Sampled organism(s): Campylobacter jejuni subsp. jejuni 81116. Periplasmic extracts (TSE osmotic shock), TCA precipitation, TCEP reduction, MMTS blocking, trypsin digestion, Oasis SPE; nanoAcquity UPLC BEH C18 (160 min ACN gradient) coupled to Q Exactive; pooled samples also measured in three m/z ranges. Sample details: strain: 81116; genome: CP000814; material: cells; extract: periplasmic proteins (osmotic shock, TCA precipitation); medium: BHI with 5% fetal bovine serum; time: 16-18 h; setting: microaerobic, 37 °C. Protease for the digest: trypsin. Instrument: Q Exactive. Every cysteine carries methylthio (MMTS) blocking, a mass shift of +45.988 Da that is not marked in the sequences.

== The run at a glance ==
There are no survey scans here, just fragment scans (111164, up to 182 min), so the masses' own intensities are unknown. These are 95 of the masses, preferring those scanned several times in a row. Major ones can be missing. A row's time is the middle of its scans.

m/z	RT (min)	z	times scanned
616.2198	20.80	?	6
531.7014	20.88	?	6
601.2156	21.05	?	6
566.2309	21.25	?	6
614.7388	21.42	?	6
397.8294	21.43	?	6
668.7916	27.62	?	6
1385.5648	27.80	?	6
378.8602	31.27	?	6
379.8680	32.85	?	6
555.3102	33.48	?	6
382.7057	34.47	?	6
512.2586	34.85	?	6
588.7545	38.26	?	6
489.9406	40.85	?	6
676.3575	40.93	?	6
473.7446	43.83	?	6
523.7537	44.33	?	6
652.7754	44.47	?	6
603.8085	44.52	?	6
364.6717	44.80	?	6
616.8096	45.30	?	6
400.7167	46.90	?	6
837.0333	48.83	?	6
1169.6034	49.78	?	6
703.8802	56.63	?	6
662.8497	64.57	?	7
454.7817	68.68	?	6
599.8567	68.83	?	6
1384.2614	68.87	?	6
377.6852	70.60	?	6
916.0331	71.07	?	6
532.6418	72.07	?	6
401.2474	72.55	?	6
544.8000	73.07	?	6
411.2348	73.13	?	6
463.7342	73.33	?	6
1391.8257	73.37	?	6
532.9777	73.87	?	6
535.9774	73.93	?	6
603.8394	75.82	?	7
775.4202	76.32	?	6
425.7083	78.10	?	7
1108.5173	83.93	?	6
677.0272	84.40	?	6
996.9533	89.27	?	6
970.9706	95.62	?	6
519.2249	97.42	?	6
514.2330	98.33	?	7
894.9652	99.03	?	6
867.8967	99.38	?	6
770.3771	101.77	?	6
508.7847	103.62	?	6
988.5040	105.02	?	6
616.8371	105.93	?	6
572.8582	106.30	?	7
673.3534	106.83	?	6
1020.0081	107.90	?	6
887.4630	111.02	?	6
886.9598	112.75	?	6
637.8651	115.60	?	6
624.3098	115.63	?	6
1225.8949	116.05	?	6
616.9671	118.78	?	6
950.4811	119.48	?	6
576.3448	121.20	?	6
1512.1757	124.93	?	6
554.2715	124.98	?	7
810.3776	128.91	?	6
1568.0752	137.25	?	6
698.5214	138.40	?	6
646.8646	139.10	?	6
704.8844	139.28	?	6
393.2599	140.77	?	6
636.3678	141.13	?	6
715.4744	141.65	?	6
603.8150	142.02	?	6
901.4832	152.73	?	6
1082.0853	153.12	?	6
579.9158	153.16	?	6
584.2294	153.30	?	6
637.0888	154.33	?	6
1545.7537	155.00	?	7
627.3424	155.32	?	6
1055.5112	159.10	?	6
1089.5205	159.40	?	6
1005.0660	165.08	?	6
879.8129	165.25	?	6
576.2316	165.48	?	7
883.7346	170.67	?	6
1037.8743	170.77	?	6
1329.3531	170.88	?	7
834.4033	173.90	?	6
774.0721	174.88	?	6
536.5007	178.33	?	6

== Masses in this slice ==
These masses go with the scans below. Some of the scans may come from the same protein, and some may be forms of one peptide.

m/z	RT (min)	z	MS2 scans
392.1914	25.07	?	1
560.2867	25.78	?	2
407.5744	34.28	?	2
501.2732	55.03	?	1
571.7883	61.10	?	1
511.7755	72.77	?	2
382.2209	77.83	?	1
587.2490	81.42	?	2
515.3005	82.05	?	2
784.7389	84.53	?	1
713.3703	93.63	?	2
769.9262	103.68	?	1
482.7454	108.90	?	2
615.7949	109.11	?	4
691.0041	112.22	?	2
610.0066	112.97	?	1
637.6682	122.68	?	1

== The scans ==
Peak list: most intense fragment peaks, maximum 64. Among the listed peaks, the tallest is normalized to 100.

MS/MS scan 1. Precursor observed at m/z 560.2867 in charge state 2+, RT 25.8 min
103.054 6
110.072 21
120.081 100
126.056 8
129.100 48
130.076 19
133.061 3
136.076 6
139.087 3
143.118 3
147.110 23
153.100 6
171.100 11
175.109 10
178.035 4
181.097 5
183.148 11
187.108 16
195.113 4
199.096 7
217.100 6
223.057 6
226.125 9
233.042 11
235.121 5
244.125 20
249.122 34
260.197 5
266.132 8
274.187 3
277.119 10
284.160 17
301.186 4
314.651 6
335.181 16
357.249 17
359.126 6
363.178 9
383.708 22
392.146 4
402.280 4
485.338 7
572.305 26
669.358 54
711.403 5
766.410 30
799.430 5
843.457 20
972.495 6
Peptide: FEDQDKPLK
Confidence: very strong
Peak assignments: imm. F = 120.081, y1 = 147.110, a2 = 249.122, y2 = 260.197, b2 = 277.119, y3 = 357.249, b3 = 392.146, y4 = 485.338, y6-NH3 = 711.403, y7 = 843.457, y8 = 972.495

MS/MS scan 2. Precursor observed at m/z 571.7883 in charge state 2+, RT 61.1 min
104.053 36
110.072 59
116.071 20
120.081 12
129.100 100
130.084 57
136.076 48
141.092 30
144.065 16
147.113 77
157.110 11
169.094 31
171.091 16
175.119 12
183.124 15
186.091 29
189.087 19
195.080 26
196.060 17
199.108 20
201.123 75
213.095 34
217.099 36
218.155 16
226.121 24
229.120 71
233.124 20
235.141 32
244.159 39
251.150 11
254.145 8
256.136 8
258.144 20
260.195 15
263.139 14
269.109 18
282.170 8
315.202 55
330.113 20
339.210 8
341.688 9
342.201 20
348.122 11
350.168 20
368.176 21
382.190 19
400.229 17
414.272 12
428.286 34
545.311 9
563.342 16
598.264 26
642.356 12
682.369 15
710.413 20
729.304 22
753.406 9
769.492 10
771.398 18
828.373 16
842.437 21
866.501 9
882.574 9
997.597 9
Peptide: DTMLHMVPAK
Confidence: very strong
Peak assignments: imm. M = 104.053, imm. H = 110.072, y1-NH3 = 130.084, y1 = 147.113, a2 = 189.087, y2-NH3 = 201.123, y3 = 315.202, b3-H2O = 330.113, y6 2+ = 341.688, b3 = 348.122, int(HMV) = 368.176, int(MLH) = 382.190, y4 = 414.272, y5 = 545.311, b5 = 598.264, y6 = 682.369, b6 = 729.304, b7 = 828.373

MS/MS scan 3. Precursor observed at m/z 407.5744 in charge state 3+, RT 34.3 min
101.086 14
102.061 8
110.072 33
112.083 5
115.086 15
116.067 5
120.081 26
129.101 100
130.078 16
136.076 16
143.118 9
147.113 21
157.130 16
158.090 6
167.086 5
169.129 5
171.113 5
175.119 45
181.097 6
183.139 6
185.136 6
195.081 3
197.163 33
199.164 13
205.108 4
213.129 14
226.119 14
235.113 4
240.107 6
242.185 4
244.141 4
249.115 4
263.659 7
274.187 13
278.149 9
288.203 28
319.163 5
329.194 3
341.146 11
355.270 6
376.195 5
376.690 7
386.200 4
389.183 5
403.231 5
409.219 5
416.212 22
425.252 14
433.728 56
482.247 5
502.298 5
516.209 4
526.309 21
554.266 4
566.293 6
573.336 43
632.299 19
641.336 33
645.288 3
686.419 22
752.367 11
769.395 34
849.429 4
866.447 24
Peptide: KILPQDTHIR
Confidence: very strong
Peak assignments: imm. H = 110.072, y1-NH3 = 158.090, y1 = 175.119, b2 = 242.185, y4 2+ = 263.659, y2 = 288.203, int(PQD) = 341.146, b3 = 355.270, y6-H2O 2+ = 376.195, y6-NH3 2+ = 376.690, y7 2+ = 433.728, y4 = 526.309, y5 = 641.336, y6-NH3 = 752.367, y6 = 769.395, y7-NH3 = 849.429, y7 = 866.447

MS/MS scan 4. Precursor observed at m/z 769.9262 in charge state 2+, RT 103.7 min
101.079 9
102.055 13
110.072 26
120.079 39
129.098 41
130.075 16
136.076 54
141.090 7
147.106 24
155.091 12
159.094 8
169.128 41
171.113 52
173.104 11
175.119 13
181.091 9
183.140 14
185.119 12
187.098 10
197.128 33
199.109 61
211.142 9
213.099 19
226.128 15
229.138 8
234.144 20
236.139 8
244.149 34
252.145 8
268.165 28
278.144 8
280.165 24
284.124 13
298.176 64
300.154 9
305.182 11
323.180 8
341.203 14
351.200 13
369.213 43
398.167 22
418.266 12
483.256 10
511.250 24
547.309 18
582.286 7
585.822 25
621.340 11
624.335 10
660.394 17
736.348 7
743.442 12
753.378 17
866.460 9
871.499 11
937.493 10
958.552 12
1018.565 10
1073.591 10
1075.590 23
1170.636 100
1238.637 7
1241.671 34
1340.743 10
Peptide: TPVAPDANIIELASK
Confidence: very strong
Peak assignments: imm. E = 102.055, a2 = 171.113, int(PV) = 197.128, b2 = 199.109, y2 = 234.144, int(PVA) = 268.165, b3-H2O = 280.165, int(APD) = 284.124, b3 = 298.176, y3 = 305.182, b4-H2O = 351.200, b4 = 369.213, int(PDAN) = 398.167, y4 = 418.266, int(PDANI) = 511.250, y5 = 547.309, y11 2+ = 585.822, y12 2+ = 621.340, int(PDANII) = 624.335, y6 = 660.394, y9 = 958.552, y10 = 1073.591, y11 = 1170.636, y12 = 1241.671, y13 = 1340.743

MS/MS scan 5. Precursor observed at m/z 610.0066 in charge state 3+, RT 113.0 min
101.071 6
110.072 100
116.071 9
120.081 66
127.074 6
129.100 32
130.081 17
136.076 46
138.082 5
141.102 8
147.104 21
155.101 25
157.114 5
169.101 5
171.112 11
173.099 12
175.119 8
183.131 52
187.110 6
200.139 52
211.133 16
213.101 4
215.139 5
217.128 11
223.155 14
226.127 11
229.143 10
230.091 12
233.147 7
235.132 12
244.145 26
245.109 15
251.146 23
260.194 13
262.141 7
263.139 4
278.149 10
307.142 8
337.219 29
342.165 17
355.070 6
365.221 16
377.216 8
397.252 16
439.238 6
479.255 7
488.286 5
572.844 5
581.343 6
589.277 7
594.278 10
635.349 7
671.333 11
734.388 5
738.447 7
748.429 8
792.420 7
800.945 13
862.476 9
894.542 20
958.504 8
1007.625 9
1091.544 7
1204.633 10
Peptide: NLDNLNHLGVDLIHIK
Confidence: strong
Peak assignments: imm. H = 110.072, y1-H2O = 129.100, a2 = 200.139, y2 = 260.194, y3 = 397.252, y10 2+ = 572.844, y6 = 738.447, y14-NH3 2+ = 792.420, y14 2+ = 800.945, y8 = 894.542, y9 = 1007.625

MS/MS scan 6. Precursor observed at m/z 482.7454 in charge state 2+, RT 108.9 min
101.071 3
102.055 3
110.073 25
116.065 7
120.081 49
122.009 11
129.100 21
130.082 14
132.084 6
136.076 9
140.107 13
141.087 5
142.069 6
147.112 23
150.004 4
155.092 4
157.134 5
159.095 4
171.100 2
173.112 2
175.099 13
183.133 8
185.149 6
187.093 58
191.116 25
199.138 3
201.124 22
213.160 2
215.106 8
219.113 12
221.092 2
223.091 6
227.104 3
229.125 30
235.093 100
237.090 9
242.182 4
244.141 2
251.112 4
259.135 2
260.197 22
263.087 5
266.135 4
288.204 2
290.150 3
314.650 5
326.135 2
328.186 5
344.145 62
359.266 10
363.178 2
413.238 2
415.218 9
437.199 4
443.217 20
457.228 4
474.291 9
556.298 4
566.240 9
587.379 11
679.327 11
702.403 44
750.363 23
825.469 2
Peptide: CIDLDVLK
Confidence: very strong
Peak assignments: a1 = 122.009, y1 = 147.112, a2 = 235.093, y2 = 260.197, b2 = 263.087, int(LDV) = 328.186, int(DLD) = 344.145, y3 = 359.266, int(DLDV) = 443.217, int(IDLD) = 457.228, y4 = 474.291, y5 = 587.379, y6 = 702.403

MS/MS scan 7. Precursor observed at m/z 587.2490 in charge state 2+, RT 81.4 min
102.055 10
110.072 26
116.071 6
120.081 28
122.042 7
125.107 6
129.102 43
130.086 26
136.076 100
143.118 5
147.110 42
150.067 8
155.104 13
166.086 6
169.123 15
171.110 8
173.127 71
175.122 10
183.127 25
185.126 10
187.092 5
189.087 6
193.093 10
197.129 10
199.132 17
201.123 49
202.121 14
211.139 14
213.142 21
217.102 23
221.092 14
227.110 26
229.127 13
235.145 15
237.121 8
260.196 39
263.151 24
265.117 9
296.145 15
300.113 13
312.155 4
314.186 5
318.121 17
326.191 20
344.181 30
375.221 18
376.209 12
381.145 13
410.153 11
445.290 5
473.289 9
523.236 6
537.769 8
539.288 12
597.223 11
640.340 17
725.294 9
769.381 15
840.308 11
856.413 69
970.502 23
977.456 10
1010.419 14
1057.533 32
Peptide: YGLDSDLNCK
Confidence: very strong
Peak assignments: y1-H2O = 129.102, y1-NH3 = 130.086, imm. Y = 136.076, b2 = 221.092, y3 = 410.153, y4 = 523.236, y6 = 725.294, y7 = 840.308, y9 = 1010.419

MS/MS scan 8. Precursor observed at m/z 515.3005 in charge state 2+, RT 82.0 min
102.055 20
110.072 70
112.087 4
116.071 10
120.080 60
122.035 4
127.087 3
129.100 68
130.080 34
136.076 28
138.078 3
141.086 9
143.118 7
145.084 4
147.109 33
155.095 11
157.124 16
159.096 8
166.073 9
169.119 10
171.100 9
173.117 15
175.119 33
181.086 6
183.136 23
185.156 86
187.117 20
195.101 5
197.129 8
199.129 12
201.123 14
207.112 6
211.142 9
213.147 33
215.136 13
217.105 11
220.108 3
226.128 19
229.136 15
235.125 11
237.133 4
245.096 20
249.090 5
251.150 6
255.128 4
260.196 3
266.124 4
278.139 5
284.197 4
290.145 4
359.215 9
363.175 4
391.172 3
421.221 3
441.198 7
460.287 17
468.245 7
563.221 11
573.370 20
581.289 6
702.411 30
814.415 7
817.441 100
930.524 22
Peptide: VLDELTLAR
Confidence: strong
Peak assignments: imm. E = 102.055, imm. R-NH3 = 112.087, y1 = 175.119, y4 = 460.287, y5 = 573.370, y6 = 702.411, y7 = 817.441, y8 = 930.524

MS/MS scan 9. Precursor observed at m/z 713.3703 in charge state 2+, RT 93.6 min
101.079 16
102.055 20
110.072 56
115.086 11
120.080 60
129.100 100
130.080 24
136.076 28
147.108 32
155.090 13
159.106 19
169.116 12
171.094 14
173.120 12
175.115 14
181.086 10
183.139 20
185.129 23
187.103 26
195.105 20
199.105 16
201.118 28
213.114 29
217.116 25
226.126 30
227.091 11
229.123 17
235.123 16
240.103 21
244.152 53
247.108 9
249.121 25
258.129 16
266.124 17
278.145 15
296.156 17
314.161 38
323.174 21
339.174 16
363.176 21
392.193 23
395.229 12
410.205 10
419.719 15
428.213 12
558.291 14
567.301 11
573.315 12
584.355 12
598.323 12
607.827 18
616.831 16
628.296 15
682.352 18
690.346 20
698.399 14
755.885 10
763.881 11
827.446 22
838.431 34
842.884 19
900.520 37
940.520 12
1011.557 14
Peptide: DLGEALENPAQIR
Confidence: strong
Peak assignments: imm. E = 102.055, b2 = 229.123, y5 = 584.355, y6 = 698.399, y7 = 827.446, y8 = 940.520, y9 = 1011.557

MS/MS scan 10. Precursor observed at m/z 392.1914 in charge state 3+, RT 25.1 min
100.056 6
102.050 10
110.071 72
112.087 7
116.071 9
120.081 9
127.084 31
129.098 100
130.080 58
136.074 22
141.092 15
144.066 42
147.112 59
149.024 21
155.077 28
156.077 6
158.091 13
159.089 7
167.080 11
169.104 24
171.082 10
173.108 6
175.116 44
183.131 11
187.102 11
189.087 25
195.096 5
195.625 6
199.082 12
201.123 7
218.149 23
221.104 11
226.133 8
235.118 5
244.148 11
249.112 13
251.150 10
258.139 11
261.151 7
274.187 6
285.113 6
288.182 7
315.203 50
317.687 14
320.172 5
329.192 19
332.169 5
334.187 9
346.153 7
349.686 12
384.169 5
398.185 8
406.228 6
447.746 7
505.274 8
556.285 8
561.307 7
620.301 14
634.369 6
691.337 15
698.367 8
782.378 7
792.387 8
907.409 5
Peptide: DTM(ox)LHM(ox)VPAK
Confidence: very strong
Peak assignments: imm. H = 110.071, y1 = 147.112, a2 = 189.087, y2-NH3 = 201.123, y2 = 218.149, y3 = 315.203, y6-CH4SO 2+ = 317.687, y6 2+ = 349.686, int(HM(ox)V) = 384.169, int(M(ox)LH) = 398.185, y7 2+ = 406.228, y5 = 561.307, y6-CH4SO = 634.369, y6 = 698.367

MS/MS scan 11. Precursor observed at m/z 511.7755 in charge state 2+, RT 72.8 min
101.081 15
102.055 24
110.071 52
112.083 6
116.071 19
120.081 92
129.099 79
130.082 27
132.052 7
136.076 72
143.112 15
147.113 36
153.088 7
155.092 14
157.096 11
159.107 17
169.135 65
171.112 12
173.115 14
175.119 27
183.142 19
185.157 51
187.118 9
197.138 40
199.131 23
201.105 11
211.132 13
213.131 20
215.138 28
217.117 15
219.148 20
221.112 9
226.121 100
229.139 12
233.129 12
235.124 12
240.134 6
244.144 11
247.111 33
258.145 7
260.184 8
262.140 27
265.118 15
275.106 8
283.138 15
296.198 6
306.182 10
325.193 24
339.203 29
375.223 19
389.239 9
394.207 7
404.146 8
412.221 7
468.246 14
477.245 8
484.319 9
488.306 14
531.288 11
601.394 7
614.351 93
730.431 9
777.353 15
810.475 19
Peptide: EYEIIIDK
Confidence: weak
Not ruled out: EYELIIDK - weak
These differ only by I and L, which have the same mass.
Peak assignments for the leading candidate: a1 = 102.055, imm. Y = 136.076, y1 = 147.113, y2 = 262.140, a2 = 265.118, b2-H2O = 275.106, y3 = 375.223, b3-H2O = 404.146, y4 = 488.306, y5 = 601.394, y6 = 730.431

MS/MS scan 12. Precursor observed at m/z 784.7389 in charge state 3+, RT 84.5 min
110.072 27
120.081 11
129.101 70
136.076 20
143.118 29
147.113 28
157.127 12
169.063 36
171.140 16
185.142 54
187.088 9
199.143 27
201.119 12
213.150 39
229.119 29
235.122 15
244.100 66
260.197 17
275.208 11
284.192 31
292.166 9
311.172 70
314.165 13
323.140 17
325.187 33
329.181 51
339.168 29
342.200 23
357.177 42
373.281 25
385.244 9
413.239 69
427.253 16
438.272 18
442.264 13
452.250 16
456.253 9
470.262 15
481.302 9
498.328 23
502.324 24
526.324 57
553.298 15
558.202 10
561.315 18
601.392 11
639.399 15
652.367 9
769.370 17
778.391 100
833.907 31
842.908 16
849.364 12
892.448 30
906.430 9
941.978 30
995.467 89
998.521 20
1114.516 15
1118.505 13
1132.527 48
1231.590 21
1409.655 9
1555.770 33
Peptide: EGGIIVVEPNLVHPESEDYKK
Confidence: very strong
Peak assignments: imm. H = 110.072, y1-H2O = 129.101, imm. Y = 136.076, y1 = 147.113, b2-H2O = 169.063, int(VV) = 199.143, int(VE) = 229.119, y2 = 275.208, int(YK) = 292.166, int(PNL) = 325.187, a4 = 329.181, b4-H2O = 339.168, b4 = 357.177, y3 = 438.272, a5 = 442.264, b5-H2O = 452.250, b5 = 470.262, y4 = 553.298, int(PESED) = 558.202, int(PNLVH) = 561.315, y6 = 769.370, y13 2+ = 778.391, y14-H2O 2+ = 833.907, y14 2+ = 842.908, y15 2+ = 892.448, y16 2+ = 941.978, y8 = 995.467, y17 2+ = 998.521, y9-H2O = 1114.516, y9 = 1132.527, y10 = 1231.590, y13 = 1555.770

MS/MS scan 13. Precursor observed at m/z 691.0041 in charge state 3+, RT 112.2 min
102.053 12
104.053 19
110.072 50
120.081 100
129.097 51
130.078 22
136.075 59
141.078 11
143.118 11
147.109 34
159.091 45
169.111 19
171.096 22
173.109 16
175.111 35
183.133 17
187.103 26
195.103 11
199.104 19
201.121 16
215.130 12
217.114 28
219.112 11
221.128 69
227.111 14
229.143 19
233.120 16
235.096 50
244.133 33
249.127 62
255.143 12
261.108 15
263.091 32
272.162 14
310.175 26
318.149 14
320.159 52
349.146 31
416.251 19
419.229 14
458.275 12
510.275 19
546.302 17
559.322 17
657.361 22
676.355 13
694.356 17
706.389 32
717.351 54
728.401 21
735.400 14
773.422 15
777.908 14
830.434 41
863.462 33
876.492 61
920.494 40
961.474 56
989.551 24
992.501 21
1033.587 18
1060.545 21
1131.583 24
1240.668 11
Peptide: TGDNEWQNHLGIFTSVPR
Confidence: strong
Peak assignments: imm. E = 102.053, imm. H = 110.072, imm. F = 120.081, imm. W = 159.091, y4-NH3 2+ = 221.128, y2-NH3 = 255.143, y4 = 458.275, y5 = 559.322, y12-NH3 2+ = 676.355, y6 = 706.389, y13 2+ = 777.908, y8 = 876.492, y11 = 1240.668
Probable second peptide in the scan: TFAVMIGEDIQR [z=2] - b3 = 320.159, b4 = 419.229, y6 = 717.351, y7 = 830.434, y8 = 961.474, y9 = 1060.545, y10 = 1131.583

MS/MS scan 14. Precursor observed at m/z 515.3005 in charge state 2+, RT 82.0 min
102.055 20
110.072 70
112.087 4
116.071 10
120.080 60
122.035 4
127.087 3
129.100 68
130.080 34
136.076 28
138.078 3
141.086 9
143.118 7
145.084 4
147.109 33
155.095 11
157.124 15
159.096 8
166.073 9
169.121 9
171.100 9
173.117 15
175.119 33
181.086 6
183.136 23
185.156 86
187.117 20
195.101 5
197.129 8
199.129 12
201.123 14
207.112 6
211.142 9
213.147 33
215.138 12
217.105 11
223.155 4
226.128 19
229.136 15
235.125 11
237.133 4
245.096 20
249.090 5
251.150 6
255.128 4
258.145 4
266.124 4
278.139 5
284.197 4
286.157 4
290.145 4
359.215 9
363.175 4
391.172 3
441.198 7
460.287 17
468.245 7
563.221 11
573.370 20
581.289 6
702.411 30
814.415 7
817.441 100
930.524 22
The same precursor as scan 8 and at about the same time. Shared peaks include scan 8's y1, y4, y5, y6, y7 and y8.
Peptide: VLDELTLAR
Confidence: strong
Peak assignments: imm. E = 102.055, imm. R-NH3 = 112.087, y1 = 175.119, y4 = 460.287, y5 = 573.370, y6 = 702.411, y7 = 817.441, y8 = 930.524

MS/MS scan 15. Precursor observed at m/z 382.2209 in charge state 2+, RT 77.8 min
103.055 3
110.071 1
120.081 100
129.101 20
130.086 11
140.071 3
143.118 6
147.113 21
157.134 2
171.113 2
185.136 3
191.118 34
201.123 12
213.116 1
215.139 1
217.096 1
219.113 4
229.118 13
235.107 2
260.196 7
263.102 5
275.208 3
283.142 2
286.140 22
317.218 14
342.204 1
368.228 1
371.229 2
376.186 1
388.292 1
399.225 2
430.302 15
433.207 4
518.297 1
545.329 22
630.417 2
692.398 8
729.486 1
Peptide: AFDLGIK
Confidence: very strong
Peak assignments: imm. F = 120.081, y1-H2O = 129.101, y1-NH3 = 130.086, int(LG-CO) = 143.118, y1 = 147.113, int(LG) = 171.113, a2 = 191.118, int(DL-CO) = 201.123, b2 = 219.113, int(DL) = 229.118, int(FD-CO) = 235.107, y2 = 260.196, int(FD) = 263.102, int(DLG) = 286.140, y3 = 317.218, int(FDL) = 376.186, int(DLGI) = 399.225, y4 = 430.302, int(FDLG) = 433.207, y5 = 545.329, y6 = 692.398

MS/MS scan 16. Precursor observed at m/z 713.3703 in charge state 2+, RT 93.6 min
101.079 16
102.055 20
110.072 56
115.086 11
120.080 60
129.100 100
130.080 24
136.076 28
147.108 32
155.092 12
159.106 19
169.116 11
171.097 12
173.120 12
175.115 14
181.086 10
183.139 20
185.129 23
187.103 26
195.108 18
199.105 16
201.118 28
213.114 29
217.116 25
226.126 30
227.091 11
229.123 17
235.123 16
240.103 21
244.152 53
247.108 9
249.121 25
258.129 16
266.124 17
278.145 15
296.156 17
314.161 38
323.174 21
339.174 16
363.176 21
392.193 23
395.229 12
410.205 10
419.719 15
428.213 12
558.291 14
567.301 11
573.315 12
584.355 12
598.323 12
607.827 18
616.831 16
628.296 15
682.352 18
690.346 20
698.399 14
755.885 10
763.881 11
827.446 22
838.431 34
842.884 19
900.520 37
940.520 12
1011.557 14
Same precursor as scan 9 and at about the same time. Recurring here: scan 9's b2, y5, y6, y7, y8 and y9.
Peptide: DLGEALENPAQIR
Confidence: strong
Peak assignments: imm. E = 102.055, b2 = 229.123, y5 = 584.355, y6 = 698.399, y7 = 827.446, y8 = 940.520, y9 = 1011.557

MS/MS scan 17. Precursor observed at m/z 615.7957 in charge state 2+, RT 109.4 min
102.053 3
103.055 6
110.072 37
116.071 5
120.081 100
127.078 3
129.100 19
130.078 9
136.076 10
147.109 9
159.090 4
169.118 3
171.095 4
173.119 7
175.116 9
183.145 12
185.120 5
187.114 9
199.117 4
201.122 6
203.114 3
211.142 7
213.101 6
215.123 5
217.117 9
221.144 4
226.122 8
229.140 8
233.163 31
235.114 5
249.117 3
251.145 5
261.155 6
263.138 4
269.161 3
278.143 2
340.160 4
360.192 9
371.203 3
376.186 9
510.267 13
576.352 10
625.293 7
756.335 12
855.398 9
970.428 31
Peptide: FIDVMDTSFR
Confidence: very strong
Peak assignments: imm. F = 120.081, y1 = 175.116, a2 = 233.163, b2 = 261.155, b3 = 376.186, y4 = 510.267, y5 = 625.293, y6 = 756.335, y7 = 855.398, y8 = 970.428

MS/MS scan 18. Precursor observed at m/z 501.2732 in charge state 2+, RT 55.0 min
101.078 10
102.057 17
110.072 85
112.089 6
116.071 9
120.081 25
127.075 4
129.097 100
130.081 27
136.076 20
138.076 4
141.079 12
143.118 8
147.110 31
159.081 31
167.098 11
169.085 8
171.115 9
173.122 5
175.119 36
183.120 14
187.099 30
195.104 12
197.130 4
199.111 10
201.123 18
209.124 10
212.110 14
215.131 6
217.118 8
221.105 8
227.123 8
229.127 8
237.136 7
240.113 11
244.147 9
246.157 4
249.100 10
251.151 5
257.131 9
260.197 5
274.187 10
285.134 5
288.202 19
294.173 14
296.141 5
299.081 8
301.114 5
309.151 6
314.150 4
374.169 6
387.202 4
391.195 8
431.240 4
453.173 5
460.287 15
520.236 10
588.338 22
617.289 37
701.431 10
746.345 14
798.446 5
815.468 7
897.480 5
Peptide: DANLQTLAR
Confidence: strong
Peak assignments: y1 = 175.119, y2-NH3 = 229.127, y2 = 246.157, b3 = 301.114, y4 = 460.287, y6 = 701.431, y7-NH3 = 798.446, y7 = 815.468

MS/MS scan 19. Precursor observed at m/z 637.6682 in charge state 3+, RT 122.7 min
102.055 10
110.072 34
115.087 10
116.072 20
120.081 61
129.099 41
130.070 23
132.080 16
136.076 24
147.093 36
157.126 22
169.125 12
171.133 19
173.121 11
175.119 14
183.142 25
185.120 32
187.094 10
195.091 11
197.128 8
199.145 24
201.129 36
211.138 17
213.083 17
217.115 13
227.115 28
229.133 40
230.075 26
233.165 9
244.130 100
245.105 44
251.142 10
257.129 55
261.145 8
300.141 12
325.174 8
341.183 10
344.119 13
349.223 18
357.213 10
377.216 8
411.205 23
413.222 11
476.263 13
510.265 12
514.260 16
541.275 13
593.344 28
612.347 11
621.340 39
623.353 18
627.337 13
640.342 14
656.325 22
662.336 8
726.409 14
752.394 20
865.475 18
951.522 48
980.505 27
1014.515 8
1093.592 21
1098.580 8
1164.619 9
Peptide: DNNILDKFPQVIHAMR
Confidence: very strong
Peak assignments: imm. H = 110.072, imm. F = 120.081, y1 = 175.119, b2 = 230.075, b3 = 344.119, int(LDK) = 357.213, y8 2+ = 476.263, y4 = 514.260, y9-NH3 2+ = 541.275, y5 = 627.337, y6 = 726.409, y8 = 951.522, y9 = 1098.580

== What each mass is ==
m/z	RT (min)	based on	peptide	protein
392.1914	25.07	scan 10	DTM(ox)LHM(ox)VPAK	oorC
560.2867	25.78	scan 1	FEDQDKPLK	Molybdopterin molybdenumtransferase (A0A5T2BJ30)
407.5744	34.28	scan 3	KILPQDTHIR	Biotin attachment protein (A0A5Y8W127)
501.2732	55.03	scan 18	DANLQTLAR	Biotin attachment protein (A0A5Y8W127)
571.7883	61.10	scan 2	DTMLHMVPAK	oorC
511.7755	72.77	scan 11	EYEIIIDK (I or L uncertain)	Molybdopterin molybdenumtransferase (A0A5T2BJ30)
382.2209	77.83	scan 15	AFDLGIK	oorC
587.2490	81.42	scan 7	YGLDSDLNCK	SERPINF1 of Bos taurus, a contaminant
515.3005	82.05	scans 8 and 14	VLDELTLAR	KRT14 of Homo sapiens (or a close relative), a contaminant
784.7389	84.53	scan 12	EGGIIVVEPNLVHPESEDYKK	oorC
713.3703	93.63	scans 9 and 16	DLGEALENPAQIR	Molybdopterin molybdenumtransferase (A0A5T2BJ30)
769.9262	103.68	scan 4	TPVAPDANIIELASK	Biotin attachment protein (A0A5Y8W127)
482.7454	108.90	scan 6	CIDLDVLK	oorC
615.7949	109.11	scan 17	FIDVMDTSFR	Biotin attachment protein (A0A5Y8W127)
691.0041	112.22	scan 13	TGDNEWQNHLGIFTSVPR	pseA
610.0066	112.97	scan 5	NLDNLNHLGVDLIHIK	pseA
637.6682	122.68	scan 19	DNNILDKFPQVIHAMR	Biotin attachment protein (A0A5Y8W127)

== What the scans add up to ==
- Scans 1, 9, 11 and 16: 3 peptides of Molybdopterin molybdenumtransferase (D0Y30_03490, A0A5T2BJ30). These scans cover residues 60-68, 184-196 and 261-268 of its 396 residues.
- Scans 2, 6, 10, 12 and 15: 4 peptides of 2-oxoglutarate:acceptor oxidoreductase (oorC, A0A3I4LI23). These scans cover residues 89-109, 145-162 and 170-176 of its 185 residues.
- Scans 3, 4, 17, 18 and 19: 5 peptides of Biotin attachment protein (FZK63_05205, A0A5Y8W127). These scans cover residues 5-14, 78-86, 204-213, 322-337 and 387-401 of its 599 residues.
- Scans 5 and 13: 2 peptides of Pseudaminic acid biosynthesis protein PseA (pseA, A0A5T1B1D3). These scans cover residues 102-117 and 134-151 of its 378 residues.